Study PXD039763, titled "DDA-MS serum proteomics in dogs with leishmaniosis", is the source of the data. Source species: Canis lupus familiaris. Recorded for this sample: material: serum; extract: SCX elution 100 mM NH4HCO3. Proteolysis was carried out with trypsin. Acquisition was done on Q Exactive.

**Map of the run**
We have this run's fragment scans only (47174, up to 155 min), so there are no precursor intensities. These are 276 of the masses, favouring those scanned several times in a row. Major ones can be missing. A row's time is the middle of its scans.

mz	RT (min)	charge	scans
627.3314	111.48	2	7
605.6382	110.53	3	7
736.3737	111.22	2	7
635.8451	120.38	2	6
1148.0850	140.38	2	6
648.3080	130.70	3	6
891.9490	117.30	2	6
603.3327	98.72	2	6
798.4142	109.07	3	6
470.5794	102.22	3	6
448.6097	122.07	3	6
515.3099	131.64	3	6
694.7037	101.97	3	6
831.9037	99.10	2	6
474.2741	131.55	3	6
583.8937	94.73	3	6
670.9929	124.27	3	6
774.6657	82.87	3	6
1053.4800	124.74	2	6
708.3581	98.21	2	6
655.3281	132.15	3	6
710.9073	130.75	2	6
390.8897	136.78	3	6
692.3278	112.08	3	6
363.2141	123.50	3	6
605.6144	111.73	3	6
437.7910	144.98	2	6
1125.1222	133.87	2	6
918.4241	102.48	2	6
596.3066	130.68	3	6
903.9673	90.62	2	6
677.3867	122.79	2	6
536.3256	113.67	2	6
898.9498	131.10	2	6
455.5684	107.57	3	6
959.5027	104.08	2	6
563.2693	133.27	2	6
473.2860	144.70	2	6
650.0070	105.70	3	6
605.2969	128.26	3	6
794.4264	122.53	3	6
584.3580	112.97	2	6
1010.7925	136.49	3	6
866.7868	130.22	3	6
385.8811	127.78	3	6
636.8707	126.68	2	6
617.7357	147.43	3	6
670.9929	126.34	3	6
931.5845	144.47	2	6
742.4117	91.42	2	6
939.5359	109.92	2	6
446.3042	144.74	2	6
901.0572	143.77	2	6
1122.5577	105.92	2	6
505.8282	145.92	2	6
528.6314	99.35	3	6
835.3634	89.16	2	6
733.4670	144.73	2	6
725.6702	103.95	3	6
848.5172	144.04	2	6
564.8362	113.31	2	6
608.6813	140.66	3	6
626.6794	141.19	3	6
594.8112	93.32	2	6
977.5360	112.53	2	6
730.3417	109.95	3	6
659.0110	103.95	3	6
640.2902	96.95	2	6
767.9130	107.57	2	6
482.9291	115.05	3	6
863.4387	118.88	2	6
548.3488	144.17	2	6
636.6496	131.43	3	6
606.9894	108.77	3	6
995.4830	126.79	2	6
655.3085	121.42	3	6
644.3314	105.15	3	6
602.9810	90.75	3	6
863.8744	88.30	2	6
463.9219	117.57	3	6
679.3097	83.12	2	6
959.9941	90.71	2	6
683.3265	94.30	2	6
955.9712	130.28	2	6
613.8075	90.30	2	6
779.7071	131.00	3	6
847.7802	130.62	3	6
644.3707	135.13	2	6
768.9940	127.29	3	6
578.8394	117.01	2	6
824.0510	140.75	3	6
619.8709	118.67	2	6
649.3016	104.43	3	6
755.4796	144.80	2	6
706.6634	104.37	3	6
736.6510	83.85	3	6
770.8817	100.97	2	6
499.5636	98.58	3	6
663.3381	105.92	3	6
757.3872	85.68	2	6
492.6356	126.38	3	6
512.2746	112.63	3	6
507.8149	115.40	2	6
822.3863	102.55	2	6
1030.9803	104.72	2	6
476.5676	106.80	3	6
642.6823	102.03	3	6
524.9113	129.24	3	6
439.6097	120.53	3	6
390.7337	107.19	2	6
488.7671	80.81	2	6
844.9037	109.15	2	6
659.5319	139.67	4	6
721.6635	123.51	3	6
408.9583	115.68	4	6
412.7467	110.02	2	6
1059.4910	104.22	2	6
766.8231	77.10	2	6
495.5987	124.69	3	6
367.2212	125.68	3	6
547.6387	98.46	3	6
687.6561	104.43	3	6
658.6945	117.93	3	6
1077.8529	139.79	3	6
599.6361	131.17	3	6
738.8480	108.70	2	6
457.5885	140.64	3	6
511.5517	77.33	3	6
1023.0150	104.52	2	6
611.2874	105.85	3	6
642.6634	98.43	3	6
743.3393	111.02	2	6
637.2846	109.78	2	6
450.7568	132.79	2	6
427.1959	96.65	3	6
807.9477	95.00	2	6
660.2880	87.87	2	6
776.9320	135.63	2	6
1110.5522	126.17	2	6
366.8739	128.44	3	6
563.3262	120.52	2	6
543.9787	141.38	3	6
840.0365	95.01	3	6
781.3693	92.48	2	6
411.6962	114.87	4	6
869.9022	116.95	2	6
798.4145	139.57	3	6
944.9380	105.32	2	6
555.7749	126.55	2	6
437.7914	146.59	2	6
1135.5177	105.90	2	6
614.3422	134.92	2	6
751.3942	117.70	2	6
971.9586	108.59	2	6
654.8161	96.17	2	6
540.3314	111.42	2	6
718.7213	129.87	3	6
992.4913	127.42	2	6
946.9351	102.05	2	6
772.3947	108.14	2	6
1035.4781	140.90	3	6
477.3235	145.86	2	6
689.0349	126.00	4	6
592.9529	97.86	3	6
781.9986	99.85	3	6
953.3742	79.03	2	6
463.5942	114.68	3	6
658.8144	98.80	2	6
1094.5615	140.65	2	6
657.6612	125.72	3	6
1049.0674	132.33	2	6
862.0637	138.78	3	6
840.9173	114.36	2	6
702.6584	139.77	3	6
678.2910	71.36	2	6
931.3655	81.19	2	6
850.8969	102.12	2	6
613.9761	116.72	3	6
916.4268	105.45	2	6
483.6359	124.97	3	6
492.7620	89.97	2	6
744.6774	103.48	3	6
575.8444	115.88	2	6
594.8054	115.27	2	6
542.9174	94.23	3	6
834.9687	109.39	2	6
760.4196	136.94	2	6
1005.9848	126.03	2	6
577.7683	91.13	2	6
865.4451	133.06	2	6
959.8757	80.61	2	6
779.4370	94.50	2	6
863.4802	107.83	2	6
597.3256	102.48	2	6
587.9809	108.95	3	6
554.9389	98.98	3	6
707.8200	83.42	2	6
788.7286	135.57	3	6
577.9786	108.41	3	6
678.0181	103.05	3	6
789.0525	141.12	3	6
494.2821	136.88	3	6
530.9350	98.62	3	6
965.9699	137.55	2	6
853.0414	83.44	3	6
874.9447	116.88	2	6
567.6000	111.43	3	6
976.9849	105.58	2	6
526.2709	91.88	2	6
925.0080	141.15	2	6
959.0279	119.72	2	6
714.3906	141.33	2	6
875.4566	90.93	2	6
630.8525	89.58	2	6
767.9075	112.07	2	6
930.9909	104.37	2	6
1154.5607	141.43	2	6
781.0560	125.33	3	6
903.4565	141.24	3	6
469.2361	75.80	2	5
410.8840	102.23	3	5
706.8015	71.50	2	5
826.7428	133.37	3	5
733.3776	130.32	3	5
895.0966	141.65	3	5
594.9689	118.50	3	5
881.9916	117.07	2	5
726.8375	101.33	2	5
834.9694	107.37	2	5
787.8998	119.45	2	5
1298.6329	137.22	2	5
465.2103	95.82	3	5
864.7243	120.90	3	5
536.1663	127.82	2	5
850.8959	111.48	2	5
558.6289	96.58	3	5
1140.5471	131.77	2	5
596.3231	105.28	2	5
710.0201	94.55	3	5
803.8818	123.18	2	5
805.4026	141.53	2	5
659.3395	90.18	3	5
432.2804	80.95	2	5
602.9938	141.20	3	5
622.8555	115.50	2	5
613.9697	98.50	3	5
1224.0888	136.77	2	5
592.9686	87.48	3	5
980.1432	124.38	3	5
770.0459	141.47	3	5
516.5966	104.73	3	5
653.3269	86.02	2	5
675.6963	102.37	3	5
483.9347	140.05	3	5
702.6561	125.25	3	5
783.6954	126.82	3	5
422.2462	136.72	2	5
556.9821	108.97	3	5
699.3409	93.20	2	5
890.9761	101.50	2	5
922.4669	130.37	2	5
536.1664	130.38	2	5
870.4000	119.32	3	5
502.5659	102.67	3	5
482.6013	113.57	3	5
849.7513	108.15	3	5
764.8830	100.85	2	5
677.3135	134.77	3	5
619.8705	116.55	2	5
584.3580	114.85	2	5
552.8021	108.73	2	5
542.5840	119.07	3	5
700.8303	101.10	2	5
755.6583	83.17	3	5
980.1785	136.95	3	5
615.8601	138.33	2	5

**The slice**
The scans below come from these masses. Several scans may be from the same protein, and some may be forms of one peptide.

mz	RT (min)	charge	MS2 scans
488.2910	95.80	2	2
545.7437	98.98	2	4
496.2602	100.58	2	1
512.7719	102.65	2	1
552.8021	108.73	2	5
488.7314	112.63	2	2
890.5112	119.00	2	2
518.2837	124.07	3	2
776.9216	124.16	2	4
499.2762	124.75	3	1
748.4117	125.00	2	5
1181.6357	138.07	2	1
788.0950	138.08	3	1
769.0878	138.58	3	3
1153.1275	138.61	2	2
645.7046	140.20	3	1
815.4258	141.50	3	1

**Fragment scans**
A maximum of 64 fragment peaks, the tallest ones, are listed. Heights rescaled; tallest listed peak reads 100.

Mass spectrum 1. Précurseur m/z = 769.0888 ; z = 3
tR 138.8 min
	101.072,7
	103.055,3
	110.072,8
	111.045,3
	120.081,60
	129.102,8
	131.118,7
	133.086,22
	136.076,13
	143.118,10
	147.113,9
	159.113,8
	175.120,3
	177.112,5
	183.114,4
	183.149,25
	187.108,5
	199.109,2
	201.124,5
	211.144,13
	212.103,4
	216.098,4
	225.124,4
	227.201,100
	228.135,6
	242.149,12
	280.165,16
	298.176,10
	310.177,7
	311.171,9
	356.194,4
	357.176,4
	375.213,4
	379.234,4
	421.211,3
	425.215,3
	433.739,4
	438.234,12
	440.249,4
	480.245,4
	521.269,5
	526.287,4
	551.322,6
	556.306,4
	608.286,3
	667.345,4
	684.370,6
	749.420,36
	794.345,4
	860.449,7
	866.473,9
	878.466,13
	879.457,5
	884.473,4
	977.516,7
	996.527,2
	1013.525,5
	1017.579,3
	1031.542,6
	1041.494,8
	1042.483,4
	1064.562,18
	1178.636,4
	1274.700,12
ID: LQGGLSQLSFPLSVEPTLGAYK 99%
Annotated peaks:
ion	m/z
imm Q	101.072
imm F	120.081
y1-H2O	129.102
imm Y	136.076
y1	147.113
int(SV-CO)	159.113
int(LS-H2O)	183.114
int(PL-CO)	183.149
int(SV)	187.108
int(PT)	199.109
int(LS)	201.124
int(PL)	211.144
int(SQ)	216.098
b2-NH3	225.124
int(GGL)	228.135
b2	242.149
int(PLS-H2O)	280.165
int(PLS)	298.176
y2	310.177
b4	356.194
y7++	375.213
y4-NH3	421.211
y4	438.234
int(PTLGA)	440.249
int(PLSVE)	526.287
y5	551.322
b6	556.306
b7-NH3	667.345
b7	684.370
y7	749.420
y8-H2O	860.449
b9-H2O	866.473
y8	878.466
b9	884.473
b10	1031.542
y10	1064.562
y12	1274.700

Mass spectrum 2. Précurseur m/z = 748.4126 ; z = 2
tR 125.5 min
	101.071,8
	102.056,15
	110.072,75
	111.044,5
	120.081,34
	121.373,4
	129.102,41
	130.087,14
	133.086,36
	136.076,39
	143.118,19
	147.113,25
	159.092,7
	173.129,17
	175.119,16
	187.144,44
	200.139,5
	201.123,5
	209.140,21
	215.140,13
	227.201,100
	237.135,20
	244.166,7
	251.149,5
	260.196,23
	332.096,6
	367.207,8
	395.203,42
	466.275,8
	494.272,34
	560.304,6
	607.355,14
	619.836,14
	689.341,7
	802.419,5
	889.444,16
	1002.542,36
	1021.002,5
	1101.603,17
ID: SGIHVLSIEQGDLK 99%
Annotated peaks:
ion	m/z
imm Q	101.071
imm E	102.056
imm H	110.072
y1-H2O	129.102
y1-NH3	130.087
y1	147.113
y2	260.196
a4	367.207
b4	395.203
a5	466.275
b5	494.272
y5	560.304
b6	607.355
y11++	619.836
y6	689.341
y7	802.419
y9	1002.542
y10	1101.603

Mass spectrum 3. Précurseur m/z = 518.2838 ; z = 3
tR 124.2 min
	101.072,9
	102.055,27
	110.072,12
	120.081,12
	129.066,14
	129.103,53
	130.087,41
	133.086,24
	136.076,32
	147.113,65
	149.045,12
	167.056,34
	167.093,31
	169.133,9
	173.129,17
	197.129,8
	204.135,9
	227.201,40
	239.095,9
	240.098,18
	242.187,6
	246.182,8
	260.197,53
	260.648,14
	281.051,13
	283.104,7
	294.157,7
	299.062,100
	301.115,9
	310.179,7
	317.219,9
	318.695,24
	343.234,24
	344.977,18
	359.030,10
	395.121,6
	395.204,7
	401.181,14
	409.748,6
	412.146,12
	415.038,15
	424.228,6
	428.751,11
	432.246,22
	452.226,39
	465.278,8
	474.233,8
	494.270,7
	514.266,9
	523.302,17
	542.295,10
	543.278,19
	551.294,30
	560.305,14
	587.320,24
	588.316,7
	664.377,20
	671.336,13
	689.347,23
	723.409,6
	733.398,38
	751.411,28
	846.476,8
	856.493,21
Compared with scan 2, this peptide measures about 57.02 Da heavier. Shared peaks include that scan's y1, y2, y5 and y6. Shifted by that mass: that scan's b4 to 452.226, b5 to 551.294, b6 to 664.377.
ID: [+57.0215]-SGIHVLSIEQGDLK 65%; else SGIH[+57.0215]VLSIEQGDLK 5%
The peaks do not settle the modification site.
Annotated peaks (first sequence):
ion	m/z
imm Q	101.072
imm E	102.055
imm H	110.072
y1-H2O	129.103
y1-NH3	130.087
y1	147.113
y2-H2O	242.187
y2	260.197
int(QGD)	301.115
a4	424.228
y4	432.246
b4	452.226
a5	523.302
y5-H2O	542.295
y5-NH3	543.278
b5	551.294
y5	560.305
b6	664.377
y6-H2O	671.336
y6	689.347
b7-H2O	733.398
b7	751.411

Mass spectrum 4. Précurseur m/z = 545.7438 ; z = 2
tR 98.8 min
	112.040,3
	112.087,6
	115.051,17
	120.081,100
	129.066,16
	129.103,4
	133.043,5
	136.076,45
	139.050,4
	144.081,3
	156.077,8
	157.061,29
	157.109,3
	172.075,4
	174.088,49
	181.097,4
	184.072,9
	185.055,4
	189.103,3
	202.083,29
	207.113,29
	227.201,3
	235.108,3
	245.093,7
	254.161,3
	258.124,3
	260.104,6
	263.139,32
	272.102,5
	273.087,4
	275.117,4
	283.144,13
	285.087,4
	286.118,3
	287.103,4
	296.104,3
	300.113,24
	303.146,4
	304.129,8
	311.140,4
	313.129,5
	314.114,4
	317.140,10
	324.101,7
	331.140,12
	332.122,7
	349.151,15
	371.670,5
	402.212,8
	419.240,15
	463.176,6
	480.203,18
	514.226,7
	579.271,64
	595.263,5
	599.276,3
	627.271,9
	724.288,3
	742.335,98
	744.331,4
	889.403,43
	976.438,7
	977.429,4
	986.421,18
ID: NSFYC[+57.0215]RPF 99%
Annotated peaks:
ion	m/z
imm R-NH3	112.087
imm F	120.081
imm C(cam)	133.043
imm Y	136.076
a2	174.088
b2-H2O	184.072
b2-NH3	185.055
b2	202.083
int(SF-CO)	207.113
int(SF)	235.108
int(RP)	254.161
y2	263.139
int(FY-CO)	283.144
int(YC[+57.0215]-CO)	296.104
int(FY)	311.140
int(C[+57.0215]R)	317.140
int(YC[+57.0215])	324.101
b3-H2O	331.140
b3-NH3	332.122
b3	349.151
y5++	371.670
y3-NH3	402.212
y3	419.240
y7-NH3++	480.203
y4	579.271
int(FYC[+57.0215]R)	627.271
y5	742.335
y6	889.403
y7	976.438

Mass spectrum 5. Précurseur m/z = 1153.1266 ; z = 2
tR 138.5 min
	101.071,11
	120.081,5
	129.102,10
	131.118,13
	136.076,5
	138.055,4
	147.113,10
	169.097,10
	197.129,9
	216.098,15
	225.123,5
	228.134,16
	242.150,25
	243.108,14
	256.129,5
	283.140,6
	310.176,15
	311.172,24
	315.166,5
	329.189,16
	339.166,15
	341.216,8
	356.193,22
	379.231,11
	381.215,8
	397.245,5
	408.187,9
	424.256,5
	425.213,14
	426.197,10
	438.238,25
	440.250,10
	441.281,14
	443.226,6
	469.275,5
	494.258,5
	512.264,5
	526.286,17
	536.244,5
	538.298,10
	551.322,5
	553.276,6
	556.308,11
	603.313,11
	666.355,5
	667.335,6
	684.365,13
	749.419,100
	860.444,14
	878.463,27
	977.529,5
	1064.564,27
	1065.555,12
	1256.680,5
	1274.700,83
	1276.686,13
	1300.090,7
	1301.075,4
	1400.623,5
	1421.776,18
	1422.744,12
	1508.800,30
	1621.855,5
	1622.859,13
The same neutral mass as scan 1, in a different charge state and at about the same time. The peaks in common include that scan's y1, y2, y4, y5, y7, y8, y10 and y12.
ID: LQGGLSQLSFPLSVEPTLGAYK 99%
Annotated peaks:
ion	m/z
imm Q	101.071
imm F	120.081
y1-H2O	129.102
imm Y	136.076
y1	147.113
int(SQ)	216.098
b2-NH3	225.123
int(GGL)	228.134
b2	242.150
int(QGG)	243.108
y2	310.176
int(GGLS)	315.166
b4-NH3	339.166
b4	356.193
y3	381.215
int(PLSV)	397.245
y4	438.238
int(PTLGA)	440.250
a5	441.281
b5	469.275
int(PLSVE)	526.286
b6-H2O	538.298
y5	551.322
b6	556.308
int(PTLGAY)	603.313
b7-H2O	666.355
b7-NH3	667.335
b7	684.365
y7	749.419
y8-H2O	860.444
y8	878.463
y9	977.529
y10	1064.564
y12-H2O	1256.680
y12	1274.700
y13	1421.776
y14	1508.800

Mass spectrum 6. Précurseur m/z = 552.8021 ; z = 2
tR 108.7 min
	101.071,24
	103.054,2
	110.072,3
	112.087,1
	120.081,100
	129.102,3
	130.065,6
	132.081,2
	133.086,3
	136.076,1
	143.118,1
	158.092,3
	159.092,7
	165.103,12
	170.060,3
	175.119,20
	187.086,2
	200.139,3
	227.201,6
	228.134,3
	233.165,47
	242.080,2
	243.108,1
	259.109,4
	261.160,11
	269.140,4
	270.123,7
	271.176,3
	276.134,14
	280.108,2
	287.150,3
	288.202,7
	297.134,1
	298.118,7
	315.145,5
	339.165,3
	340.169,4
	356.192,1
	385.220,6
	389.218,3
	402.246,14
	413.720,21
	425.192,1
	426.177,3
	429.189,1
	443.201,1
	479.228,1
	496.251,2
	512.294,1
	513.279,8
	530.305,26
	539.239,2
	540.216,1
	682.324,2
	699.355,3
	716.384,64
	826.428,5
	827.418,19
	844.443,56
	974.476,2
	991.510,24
ID: IFQWQNLR 99%
Annotated peaks:
ion	m/z
imm Q	101.071
imm R-NH3	112.087
imm F	120.081
y1-NH3	158.092
imm W	159.092
y1	175.119
int(NL-CO)	200.139
int(NL)	228.134
a2	233.165
int(QN)	243.108
b2	261.160
y2-NH3	271.176
int(FQ)	276.134
int(QW-CO)	287.150
y2	288.202
int(QW)	315.145
int(QNL)	356.192
y3-NH3	385.220
b3	389.218
y3	402.246
int(WQN)	429.189
int(QWQ)	443.201
y4-H2O	512.294
y4-NH3	513.279
y4	530.305
y5-NH3	699.355
y5	716.384
y6-NH3	827.418
y6	844.443
y7-NH3	974.476
y7	991.510

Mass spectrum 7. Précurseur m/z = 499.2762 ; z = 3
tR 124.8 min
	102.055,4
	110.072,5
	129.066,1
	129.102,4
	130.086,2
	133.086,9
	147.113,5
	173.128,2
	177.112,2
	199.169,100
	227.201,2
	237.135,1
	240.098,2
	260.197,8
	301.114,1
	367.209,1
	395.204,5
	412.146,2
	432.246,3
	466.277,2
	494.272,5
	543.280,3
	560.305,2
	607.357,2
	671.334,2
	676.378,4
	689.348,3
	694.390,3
The same neutral mass as scan 2, in a different charge state. Shared peaks include scan 2's b4, b5, b6, y1, y2, y5 and y6.
ID: SGIHVLSIEQGDLK 99%
Annotated peaks:
ion	m/z
imm E	102.055
imm H	110.072
y1-H2O	129.102
y1-NH3	130.086
y1	147.113
y2	260.197
int(QGD)	301.114
a4	367.209
b4	395.204
y4	432.246
a5	466.277
b5	494.272
y5-NH3	543.280
y5	560.305
b6	607.357
y6-H2O	671.334
y12++	676.378
y6	689.348
b7	694.390

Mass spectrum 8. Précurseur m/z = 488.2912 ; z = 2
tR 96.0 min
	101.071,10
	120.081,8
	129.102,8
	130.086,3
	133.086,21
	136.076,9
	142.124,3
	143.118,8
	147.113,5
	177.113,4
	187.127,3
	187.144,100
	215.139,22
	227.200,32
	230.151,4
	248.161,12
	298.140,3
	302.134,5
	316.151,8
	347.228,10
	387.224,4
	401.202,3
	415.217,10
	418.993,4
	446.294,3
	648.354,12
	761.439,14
ID: TLLSDVVTK 99%
Annotated peaks:
ion	m/z
y1-H2O	129.102
y1-NH3	130.086
y1	147.113
a2	187.144
b2	215.139
y2-H2O	230.151
y2	248.161
int(LSD-H2O)	298.140
int(SDV)	302.134
int(LSD)	316.151
y3	347.228
int(SDVV)	401.202
int(LSDV)	415.217
y4	446.294
y6	648.354
y7	761.439

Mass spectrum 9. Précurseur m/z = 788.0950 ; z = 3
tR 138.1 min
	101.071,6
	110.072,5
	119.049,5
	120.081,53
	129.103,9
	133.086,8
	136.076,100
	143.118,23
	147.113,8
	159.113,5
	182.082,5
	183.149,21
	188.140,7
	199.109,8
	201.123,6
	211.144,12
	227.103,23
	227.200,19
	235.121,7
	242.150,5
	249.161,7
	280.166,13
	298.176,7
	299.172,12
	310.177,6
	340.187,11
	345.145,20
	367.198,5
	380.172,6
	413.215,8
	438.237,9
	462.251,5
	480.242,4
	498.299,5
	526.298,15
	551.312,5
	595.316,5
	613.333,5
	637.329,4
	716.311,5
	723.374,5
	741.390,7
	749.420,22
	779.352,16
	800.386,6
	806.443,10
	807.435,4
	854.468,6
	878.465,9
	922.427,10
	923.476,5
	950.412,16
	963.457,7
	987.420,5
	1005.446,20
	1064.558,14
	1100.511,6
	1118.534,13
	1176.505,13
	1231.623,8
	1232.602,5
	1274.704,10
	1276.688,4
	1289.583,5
Relative to scan 1, this peptide measures about 57.02 Da heavier. Shared peaks include scan 1's y1, y2, y4, y7, y8, y10 and y12. Moved by the same mass: that scan's b2 to 299.172, b4 to 413.215, b6 to 613.333, b7 to 741.390.
ID: [+57.0215]-LQGGLSQLSFPLSVEPTLGAYK 65%
Annotated peaks:
ion	m/z
imm Q	101.071
imm F	120.081
y1-H2O	129.103
imm Y	136.076
a1	143.118
y1	147.113
int(PL-CO)	183.149
int(PT)	199.109
int(LS)	201.123
int(PL)	211.144
int(EP)	227.103
int(QL)	242.150
int(PLS-H2O)	280.166
int(PLS)	298.176
b2	299.172
y2	310.177
b4	413.215
y4	438.237
b5	526.298
b6-H2O	595.316
b6	613.333
b7-H2O	723.374
b7	741.390
y7	749.420
b8	854.468
y8	878.465
y10	1064.558
y12	1274.704

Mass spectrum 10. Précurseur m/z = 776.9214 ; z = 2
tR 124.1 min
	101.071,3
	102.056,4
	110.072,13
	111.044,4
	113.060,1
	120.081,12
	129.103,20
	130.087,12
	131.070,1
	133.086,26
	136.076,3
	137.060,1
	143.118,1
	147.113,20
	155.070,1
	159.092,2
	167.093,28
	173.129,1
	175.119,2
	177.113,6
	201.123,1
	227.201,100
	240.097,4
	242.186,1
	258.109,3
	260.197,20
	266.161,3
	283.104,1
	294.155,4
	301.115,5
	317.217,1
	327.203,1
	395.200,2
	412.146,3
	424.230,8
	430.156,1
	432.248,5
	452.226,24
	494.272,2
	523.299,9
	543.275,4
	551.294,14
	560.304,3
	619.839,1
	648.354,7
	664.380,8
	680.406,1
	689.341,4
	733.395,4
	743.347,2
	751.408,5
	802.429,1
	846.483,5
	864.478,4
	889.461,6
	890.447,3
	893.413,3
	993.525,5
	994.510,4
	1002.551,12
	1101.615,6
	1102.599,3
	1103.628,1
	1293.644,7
ID: [+57.0215]-SGIHVLSIEQGDLK 40%; else SGIH[+57.0215]VLSIEQGDLK 30%
The peaks do not settle the modification site.
Annotated peaks (first sequence):
ion	m/z
imm Q	101.071
imm E	102.056
imm H	110.072
y1-H2O	129.103
y1-NH3	130.087
y1	147.113
y2-H2O	242.186
y2	260.197
int(QGD)	301.115
a4	424.230
int(EQGD)	430.156
y4	432.248
b4	452.226
a5	523.299
y5-NH3	543.275
b5	551.294
y5	560.304
y11++	619.839
b6	664.380
y6	689.341
b7-H2O	733.395
b7	751.408
y7	802.429
b8-H2O	846.483
y8	889.461
b9	993.525
y9	1002.551
y10	1101.615
b12	1293.644

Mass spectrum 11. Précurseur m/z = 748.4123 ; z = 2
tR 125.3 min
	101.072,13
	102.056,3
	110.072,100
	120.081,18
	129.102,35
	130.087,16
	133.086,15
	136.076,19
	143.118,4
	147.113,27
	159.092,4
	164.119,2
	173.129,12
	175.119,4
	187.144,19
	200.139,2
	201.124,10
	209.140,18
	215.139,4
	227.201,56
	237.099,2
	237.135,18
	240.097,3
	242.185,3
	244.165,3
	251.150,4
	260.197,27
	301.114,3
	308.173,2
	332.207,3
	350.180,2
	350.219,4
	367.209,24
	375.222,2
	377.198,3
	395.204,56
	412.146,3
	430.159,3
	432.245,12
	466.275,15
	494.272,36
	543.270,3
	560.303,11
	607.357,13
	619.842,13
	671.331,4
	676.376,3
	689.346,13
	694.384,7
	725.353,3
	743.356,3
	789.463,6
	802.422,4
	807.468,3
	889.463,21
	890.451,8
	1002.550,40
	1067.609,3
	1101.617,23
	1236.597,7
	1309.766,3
The same precursor as scan 2 and at about the same time. Shared peaks include scan 2's y1, y2, y5, y6, y7, y9, y10 and y11++.
ID: SGIHVLSIEQGDLK 99%
Annotated peaks:
ion	m/z
imm Q	101.072
imm E	102.056
imm H	110.072
y1-H2O	129.102
y1-NH3	130.087
y1	147.113
int(LS-CO)	173.129
int(LS)	201.124
int(HV-CO)	209.140
int(HV)	237.135
y2-H2O	242.185
int(IH)	251.150
y2	260.197
int(QGD)	301.114
int(GIH)	308.173
int(IHV)	350.219
a4	367.209
y3	375.222
b4-H2O	377.198
b4	395.204
int(EQGD)	430.159
y4	432.245
a5	466.275
b5	494.272
y5	560.303
b6	607.357
y11++	619.842
y6-H2O	671.331
y12++	676.376
y6	689.346
b7	694.384
b8-H2O	789.463
y7	802.422
b8	807.468
y8	889.463
y9	1002.550
y10	1101.617

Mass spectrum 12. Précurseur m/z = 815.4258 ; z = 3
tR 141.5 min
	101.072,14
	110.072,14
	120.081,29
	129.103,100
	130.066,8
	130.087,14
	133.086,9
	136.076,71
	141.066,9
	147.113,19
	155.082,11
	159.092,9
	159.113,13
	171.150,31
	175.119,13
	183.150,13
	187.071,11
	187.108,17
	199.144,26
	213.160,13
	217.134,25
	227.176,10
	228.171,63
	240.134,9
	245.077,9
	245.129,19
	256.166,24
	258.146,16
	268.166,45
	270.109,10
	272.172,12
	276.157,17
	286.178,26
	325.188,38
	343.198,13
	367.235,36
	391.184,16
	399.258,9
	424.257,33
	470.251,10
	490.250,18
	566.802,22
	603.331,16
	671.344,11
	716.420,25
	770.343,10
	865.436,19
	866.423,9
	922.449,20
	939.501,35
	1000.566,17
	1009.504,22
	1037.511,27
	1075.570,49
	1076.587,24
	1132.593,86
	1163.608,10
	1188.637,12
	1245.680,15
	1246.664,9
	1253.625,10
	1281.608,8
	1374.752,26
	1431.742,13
ID: ADTYYRPGLPFYGQVLLVDEK 99%
Annotated peaks:
ion	m/z
imm Q	101.072
imm F	120.081
y1-H2O	129.103
y2-NH3++	130.066
y1-NH3	130.087
imm Y	136.076
y1	147.113
b2	187.071
y2-H2O	258.146
int(PGL)	268.166
b3-H2O	270.109
y2	276.157
y3	391.184
y4	490.250
y5	603.331
y6	716.420
b6	770.343
y9	1000.566
a9	1009.504
b9	1037.511
y10	1163.608
a11	1253.625
b11	1281.608

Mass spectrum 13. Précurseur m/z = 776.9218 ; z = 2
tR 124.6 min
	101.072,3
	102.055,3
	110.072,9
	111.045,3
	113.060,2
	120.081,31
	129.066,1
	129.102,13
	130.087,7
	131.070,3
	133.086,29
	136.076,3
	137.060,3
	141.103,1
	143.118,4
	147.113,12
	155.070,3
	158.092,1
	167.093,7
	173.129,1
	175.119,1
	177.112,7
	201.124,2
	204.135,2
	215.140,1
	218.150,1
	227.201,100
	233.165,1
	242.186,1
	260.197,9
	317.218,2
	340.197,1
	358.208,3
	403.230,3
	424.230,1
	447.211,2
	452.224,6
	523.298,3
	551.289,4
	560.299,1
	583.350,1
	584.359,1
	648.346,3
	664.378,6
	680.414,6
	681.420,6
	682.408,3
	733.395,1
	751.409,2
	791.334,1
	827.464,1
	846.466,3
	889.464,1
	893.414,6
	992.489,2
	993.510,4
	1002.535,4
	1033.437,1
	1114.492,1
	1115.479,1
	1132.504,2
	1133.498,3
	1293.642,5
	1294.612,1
Against scan 2, the neutral mass is about 57.02 Da heavier. Shared peaks include that scan's y1, y2, y5 and y9. Shifted by that mass, divided by the ion's charge: scan 2's b4 to 452.224, b5 to 551.289, b6 to 664.378, y11++ to 648.346.
ID: SGIH[+57.0215]VLSIEQGDLK 55%; else [+57.0215]-SGIHVLSIEQGDLK 20%
The peaks do not settle the modification site.
Annotated peaks (first sequence):
ion	m/z
imm Q	101.072
imm E	102.055
imm H	110.072
y1-H2O	129.102
y1-NH3	130.087
y1	147.113
y2-H2O	242.186
y2	260.197
a4	424.230
b4	452.224
a5	523.298
b5	551.289
y5	560.299
y11++	648.346
b6	664.378
y13++	733.395
b7	751.409
y8	889.464
y9	1002.535
b12	1293.642

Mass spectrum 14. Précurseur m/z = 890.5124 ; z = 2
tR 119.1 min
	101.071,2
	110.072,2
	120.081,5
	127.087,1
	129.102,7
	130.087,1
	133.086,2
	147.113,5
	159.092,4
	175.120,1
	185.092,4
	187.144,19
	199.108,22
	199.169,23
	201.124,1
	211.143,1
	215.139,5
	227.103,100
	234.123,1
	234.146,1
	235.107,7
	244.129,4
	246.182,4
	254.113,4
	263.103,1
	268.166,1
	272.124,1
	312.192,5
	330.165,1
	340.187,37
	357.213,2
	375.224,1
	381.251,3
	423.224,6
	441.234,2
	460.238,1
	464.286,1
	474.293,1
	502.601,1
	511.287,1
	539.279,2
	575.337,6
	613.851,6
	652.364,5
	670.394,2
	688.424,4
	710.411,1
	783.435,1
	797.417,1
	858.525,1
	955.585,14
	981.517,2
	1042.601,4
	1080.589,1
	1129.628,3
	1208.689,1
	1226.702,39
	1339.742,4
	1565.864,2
ID: TIPELPSSPGLITVEVK 99%
Annotated peaks:
ion	m/z
y1-H2O	129.102
y1-NH3	130.087
y1	147.113
a2	187.144
b2	215.139
y2	246.182
int(PSS-H2O)	254.113
int(PGL)	268.166
int(PSS)	272.124
b3	312.192
int(TVE)	330.165
int(IPE)	340.187
y3-H2O	357.213
y3	375.224
int(PGLI)	381.251
b4-H2O	423.224
b4	441.234
y4	474.293
int(PSSPGL)	539.279
y5	575.337
y12++	613.851
y13++	670.394
y6	688.424
y15++	783.435
y8	858.525
y9	955.585
y10	1042.601
y11	1129.628
y12-H2O	1208.689
y12	1226.702
y15	1565.864

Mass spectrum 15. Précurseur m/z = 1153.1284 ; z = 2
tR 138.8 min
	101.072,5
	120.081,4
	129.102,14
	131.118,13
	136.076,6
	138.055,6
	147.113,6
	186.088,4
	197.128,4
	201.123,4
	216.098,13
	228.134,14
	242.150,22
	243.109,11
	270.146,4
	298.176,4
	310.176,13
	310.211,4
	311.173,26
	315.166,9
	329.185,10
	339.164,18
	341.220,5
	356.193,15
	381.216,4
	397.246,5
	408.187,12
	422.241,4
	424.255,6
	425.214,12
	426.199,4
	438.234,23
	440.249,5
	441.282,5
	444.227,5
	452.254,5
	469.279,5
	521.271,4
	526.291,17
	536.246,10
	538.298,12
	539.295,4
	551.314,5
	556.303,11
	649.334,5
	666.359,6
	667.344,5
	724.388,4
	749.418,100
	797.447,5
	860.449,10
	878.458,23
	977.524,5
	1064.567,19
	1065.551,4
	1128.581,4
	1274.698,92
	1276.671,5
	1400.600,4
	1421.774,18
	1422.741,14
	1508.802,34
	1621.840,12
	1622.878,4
The same neutral mass as scan 1, in a different charge state and at about the same time. Shared peaks include scan 1's y1, y2, y4, y5, y7, y8, y10 and y12.
ID: LQGGLSQLSFPLSVEPTLGAYK 99%
Annotated peaks:
ion	m/z
imm Q	101.072
imm F	120.081
y1-H2O	129.102
imm Y	136.076
y1	147.113
int(QG)	186.088
int(LS)	201.123
int(SQ)	216.098
int(GGL)	228.134
b2	242.150
int(QGG)	243.109
int(PLS)	298.176
y2	310.176
int(GGLS)	315.166
b4-NH3	339.164
b4	356.193
y3	381.216
int(PLSV)	397.246
y4	438.234
int(PTLGA)	440.249
a5	441.282
b5-NH3	452.254
b5	469.279
b6-H2O	538.298
y5	551.314
b6	556.303
b7-H2O	666.359
b7-NH3	667.344
y7	749.418
b8	797.447
y8-H2O	860.449
y8	878.458
y9	977.524
y10	1064.567
y12	1274.698
y13	1421.774
y14	1508.802

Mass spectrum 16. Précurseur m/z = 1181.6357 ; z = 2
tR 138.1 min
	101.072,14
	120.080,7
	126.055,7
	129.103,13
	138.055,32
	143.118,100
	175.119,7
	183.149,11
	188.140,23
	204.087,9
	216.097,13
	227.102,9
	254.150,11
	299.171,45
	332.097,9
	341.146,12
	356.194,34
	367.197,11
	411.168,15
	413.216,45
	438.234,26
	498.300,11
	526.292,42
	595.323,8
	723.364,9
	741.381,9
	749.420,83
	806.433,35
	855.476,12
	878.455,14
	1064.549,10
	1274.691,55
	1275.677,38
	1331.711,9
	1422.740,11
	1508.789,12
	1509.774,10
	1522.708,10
Compared with scan 1, the neutral mass is about 57.01 Da heavier. Shared peaks include scan 1's y4, y7, y8, y10 and y12. Shifted by that mass: scan 1's b4 to 413.216, b7 to 741.381.
ID: [+57.0215]-LQGGLSQLSFPLSVEPTLGAYK 75%
Annotated peaks:
ion	m/z
imm Q	101.072
imm F	120.080
y1-H2O	129.103
a1	143.118
int(SQ)	216.097
int(EP)	227.102
b2	299.171
b3	356.194
b4	413.216
y4	438.234
a5	498.300
b5	526.292
b6-H2O	595.323
b7-H2O	723.364
b7	741.381
y7	749.420
y8	878.455
y10	1064.549
y12	1274.691
y14	1508.789

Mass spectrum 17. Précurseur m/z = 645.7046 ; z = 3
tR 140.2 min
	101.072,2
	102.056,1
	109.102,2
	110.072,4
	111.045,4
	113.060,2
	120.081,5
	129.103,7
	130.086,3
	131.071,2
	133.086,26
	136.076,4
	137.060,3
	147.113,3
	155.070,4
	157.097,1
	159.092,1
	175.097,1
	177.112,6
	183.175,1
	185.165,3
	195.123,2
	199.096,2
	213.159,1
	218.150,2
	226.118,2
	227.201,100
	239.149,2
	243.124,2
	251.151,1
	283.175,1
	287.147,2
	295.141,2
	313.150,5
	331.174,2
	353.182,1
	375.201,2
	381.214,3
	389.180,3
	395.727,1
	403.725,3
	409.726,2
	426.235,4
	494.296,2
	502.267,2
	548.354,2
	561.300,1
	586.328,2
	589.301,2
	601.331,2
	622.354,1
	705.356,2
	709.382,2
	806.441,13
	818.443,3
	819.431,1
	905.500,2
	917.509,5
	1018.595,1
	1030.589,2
ID: TSKPQYLVLVPSQLYAK 99%
Annotated peaks:
ion	m/z
imm Q	101.072
y1-H2O	129.103
y1-NH3	130.086
imm Y	136.076
y1	147.113
b3++	159.092
y2	218.150
int(PSQ-H2O)	295.141
int(PSQ)	313.150
b6++	353.182
y3	381.214
int(PQY)	389.180
y7++	403.725
b7++	409.726
int(PSQL)	426.235
y4	494.296
int(PQYL)	502.267
int(PSQLY)	589.301
int(PQYLV)	601.331
y5	622.354
b6	705.356
y6	709.382
y7	806.441
b7	818.443
y8	905.500
b8	917.509
y9	1018.595
b9	1030.589

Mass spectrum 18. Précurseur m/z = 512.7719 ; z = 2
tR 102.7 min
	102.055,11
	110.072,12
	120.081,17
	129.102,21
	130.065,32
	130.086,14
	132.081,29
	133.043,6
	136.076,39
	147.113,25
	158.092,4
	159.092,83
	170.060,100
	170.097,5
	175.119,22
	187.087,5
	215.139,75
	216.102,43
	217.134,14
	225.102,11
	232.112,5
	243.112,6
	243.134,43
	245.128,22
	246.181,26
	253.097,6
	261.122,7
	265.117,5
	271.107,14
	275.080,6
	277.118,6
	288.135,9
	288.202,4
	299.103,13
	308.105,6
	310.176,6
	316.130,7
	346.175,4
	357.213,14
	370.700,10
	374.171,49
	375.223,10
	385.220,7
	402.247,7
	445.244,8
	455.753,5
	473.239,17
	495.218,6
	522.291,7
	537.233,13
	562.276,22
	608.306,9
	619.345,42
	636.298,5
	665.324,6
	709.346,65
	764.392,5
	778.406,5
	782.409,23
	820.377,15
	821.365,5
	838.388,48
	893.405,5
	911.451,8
ID: IEYPFEVK 99%
Annotated peaks:
ion	m/z
imm E	102.055
imm F	120.081
y1-H2O	129.102
y1-NH3	130.086
imm Y	136.076
y1	147.113
a2	215.139
b2	243.134
y2	246.181
y5++	310.176
y3-H2O	357.213
int(PFE)	374.171
y3	375.223
int(PFEV)	473.239
y4	522.291
int(EYPF)	537.233
y5	619.345
y6-H2O	764.392
y6	782.409
y7	911.451
Apparently also in the isolation window: WEFC[+57.0215]NLR, 2+, precursor 512.74. Ions: y1 175.119, y2 288.202, b2 316.130, y3 402.247, y4 562.276, y5 709.346, y6 838.388

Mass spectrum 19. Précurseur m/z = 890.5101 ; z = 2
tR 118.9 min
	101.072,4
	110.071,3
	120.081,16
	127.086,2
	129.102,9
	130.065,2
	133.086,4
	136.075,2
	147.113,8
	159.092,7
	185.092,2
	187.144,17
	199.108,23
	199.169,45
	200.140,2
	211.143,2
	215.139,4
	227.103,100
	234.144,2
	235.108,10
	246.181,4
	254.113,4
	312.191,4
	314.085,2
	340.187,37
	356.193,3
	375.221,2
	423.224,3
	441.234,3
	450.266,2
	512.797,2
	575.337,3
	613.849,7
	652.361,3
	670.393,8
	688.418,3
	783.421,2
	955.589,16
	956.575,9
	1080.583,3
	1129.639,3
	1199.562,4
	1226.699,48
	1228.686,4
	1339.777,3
The same precursor as scan 14 and at about the same time. Recurring here: scan 14's y3, y5, y6, y9, y11, y12, y12++ and y13++.
ID: TIPELPSSPGLITVEVK 99%
Annotated peaks:
ion	m/z
y1-H2O	129.102
y1	147.113
a2	187.144
b2	215.139
y2	246.181
b3	312.191
int(IPE)	340.187
y3	375.221
b4-H2O	423.224
b4	441.234
y10-H2O++	512.797
y5	575.337
y12++	613.849
y13++	670.393
y6	688.418
y9	955.589
y11	1129.639
y12	1226.699
y13	1339.777

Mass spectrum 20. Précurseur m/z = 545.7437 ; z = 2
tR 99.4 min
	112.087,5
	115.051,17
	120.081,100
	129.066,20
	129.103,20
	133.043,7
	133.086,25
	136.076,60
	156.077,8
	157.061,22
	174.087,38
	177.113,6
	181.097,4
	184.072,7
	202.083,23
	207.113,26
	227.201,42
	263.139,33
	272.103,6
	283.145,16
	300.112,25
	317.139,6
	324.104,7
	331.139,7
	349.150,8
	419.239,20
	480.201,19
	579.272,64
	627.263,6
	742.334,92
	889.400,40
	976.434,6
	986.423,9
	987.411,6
Same precursor as scan 4. Shared peaks include scan 4's b2, b3, y2, y3, y4, y5, y6 and y7.
ID: NSFYC[+57.0215]RPF 99%
Annotated peaks:
ion	m/z
imm R-NH3	112.087
imm F	120.081
imm C(cam)	133.043
imm Y	136.076
a2	174.087
b2-H2O	184.072
b2	202.083
y2	263.139
int(C[+57.0215]R)	317.139
int(YC[+57.0215])	324.104
b3-H2O	331.139
b3	349.150
y3	419.239
int(YC[+57.0215]R)	480.201
y4	579.272
y5	742.334
y6	889.400
y7	976.434

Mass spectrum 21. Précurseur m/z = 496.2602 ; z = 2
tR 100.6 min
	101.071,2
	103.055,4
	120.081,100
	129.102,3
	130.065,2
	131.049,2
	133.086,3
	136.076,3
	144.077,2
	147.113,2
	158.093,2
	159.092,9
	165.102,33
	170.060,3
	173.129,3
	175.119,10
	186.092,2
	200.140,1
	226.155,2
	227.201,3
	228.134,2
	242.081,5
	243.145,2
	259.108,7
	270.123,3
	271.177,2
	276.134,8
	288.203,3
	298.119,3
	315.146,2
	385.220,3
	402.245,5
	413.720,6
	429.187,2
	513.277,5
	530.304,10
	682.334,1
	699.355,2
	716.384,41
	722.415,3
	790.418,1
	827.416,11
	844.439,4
Compared with scan 6, this peptide measures about 113.08 Da lighter. Shared peaks include scan 6's y1, y2, y3, y4, y5 and y6. Moved by the same mass: that scan's b3 to 276.134 (b2 here).
ID: FQWQNLR 99%
Annotated peaks:
ion	m/z
imm Q	101.071
imm F	120.081
y1-NH3	158.093
imm W	159.092
y1	175.119
int(NL-CO)	200.140
int(NL)	228.134
b2-NH3	259.108
y2-NH3	271.177
b2	276.134
y2	288.203
int(QW)	315.146
y3-NH3	385.220
y3	402.245
int(WQN)	429.187
y4-NH3	513.277
y4	530.304
y5-NH3	699.355
y5	716.384
y6-NH3	827.416
y6	844.439

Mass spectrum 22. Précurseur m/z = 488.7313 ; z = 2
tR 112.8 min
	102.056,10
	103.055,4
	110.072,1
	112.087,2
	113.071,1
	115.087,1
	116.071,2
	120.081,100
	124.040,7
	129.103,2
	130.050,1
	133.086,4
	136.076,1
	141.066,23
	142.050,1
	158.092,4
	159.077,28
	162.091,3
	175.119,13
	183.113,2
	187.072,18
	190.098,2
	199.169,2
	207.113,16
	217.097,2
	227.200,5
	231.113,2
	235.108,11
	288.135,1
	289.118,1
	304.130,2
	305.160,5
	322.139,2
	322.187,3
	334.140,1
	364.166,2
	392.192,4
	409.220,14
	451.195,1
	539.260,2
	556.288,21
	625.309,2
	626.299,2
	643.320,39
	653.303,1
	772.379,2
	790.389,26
ID: GEFSFSFR 99%
Annotated peaks:
ion	m/z
imm E	102.056
imm R-NH3	112.087
imm F	120.081
y1-NH3	158.092
a2	159.077
y1	175.119
b2	187.072
int(FS-CO)	207.113
int(FS-H2O)	217.097
int(FS)	235.108
int(SFS-H2O)	304.130
y2-NH3	305.160
int(SFS)	322.139
y2	322.187
b3	334.140
y3-NH3	392.192
y3	409.220
y4-NH3	539.260
y4	556.288
y5-H2O	625.309
y5-NH3	626.299
y5	643.320
y6-H2O	772.379
y6	790.389

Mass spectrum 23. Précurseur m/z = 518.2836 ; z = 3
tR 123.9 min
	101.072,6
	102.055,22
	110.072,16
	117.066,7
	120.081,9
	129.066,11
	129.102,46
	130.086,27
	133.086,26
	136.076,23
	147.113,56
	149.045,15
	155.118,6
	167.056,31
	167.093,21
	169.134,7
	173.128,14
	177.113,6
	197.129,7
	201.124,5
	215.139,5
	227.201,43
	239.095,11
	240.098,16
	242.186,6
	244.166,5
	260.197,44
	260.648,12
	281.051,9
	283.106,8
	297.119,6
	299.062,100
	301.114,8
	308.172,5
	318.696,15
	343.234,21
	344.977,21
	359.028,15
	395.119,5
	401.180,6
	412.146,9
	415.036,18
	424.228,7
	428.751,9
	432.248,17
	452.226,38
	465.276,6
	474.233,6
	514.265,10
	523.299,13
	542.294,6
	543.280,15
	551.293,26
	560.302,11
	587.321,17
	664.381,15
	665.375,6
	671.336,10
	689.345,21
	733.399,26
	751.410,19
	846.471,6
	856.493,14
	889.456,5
Compared with scan 2, the neutral mass is about 57.02 Da heavier. Recurring here: scan 2's y1, y2, y5 and y6. Shifted by that mass: that scan's b4 to 452.226, b5 to 551.293, b6 to 664.381.
ID: [+57.0215]-SGIHVLSIEQGDLK 65%; else SGIH[+57.0215]VLSIEQGDLK 10%
The peaks do not settle the modification site.
Annotated peaks (first sequence):
ion	m/z
imm Q	101.072
imm E	102.055
imm H	110.072
a1	117.066
y1-H2O	129.102
y1-NH3	130.086
y1	147.113
y2-H2O	242.186
y2	260.197
int(QGD)	301.114
int(GIH)	308.172
a4	424.228
y4	432.248
b4	452.226
a5	523.299
y5-H2O	542.294
y5-NH3	543.280
b5	551.293
y5	560.302
b6	664.381
y6-H2O	671.336
y6	689.345
b7-H2O	733.399
b7	751.410
y8	889.456

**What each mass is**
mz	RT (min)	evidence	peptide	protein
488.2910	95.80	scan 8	TLLSDVVTK	Pregnancy zone protein-like (A0A8P0NTM6)
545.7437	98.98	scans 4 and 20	NSFYC[+57.0215]RPF	Pregnancy zone protein-like (A0A8P0NTM6)
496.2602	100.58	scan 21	FQWQNLR	Pregnancy zone protein-like (A0A8P0NTM6)
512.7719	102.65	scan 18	IEYPFEVK	a variant or close relative of Pregnancy zone protein-like (A0A8P0NTM6)
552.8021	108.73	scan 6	IFQWQNLR	Pregnancy zone protein-like (A0A8P0NTM6)
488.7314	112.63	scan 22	GEFSFSFR	Pregnancy zone protein-like (A0A8P0NTM6)
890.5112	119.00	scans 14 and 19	TIPELPSSPGLITVEVK	Pregnancy zone protein-like (A0A8P0NTM6)
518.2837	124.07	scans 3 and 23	[+57.0215]-SGIHVLSIEQGDLK (uncertain)	Pregnancy zone protein-like (A0A8P0NTM6), if the peptide is right
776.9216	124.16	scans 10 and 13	SGIH[+57.0215]VLSIEQGDLK (uncertain)	Pregnancy zone protein-like (A0A8P0NTM6), if the peptide is right
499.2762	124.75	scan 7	SGIHVLSIEQGDLK	Pregnancy zone protein-like (A0A8P0NTM6)
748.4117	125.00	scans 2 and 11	SGIHVLSIEQGDLK	Pregnancy zone protein-like (A0A8P0NTM6)
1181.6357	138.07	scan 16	[+57.0215]-LQGGLSQLSFPLSVEPTLGAYK (uncertain)	Pregnancy zone protein-like (A0A8P0NTM6), if the peptide is right
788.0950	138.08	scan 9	[+57.0215]-LQGGLSQLSFPLSVEPTLGAYK (uncertain)	Pregnancy zone protein-like (A0A8P0NTM6), if the peptide is right
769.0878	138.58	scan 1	LQGGLSQLSFPLSVEPTLGAYK	Pregnancy zone protein-like (A0A8P0NTM6)
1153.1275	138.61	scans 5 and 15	LQGGLSQLSFPLSVEPTLGAYK	Pregnancy zone protein-like (A0A8P0NTM6)
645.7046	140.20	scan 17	TSKPQYLVLVPSQLYAK	Pregnancy zone protein-like (A0A8P0NTM6)
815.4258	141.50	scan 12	ADTYYRPGLPFYGQVLLVDEK	Pregnancy zone protein-like (A0A8P0NTM6)

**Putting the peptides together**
- Scans 1, 2, 4, 5, 6, 7, 8, 11, 12, 14, 15, 17, 18, 19, 20, 21 and 22: 11 peptides of Pregnancy zone protein-like (LOC611458, A0A8P0NTM6) or of its close relatives. Scans 3, 9, 10, 13, 16 and 23 may belong here too.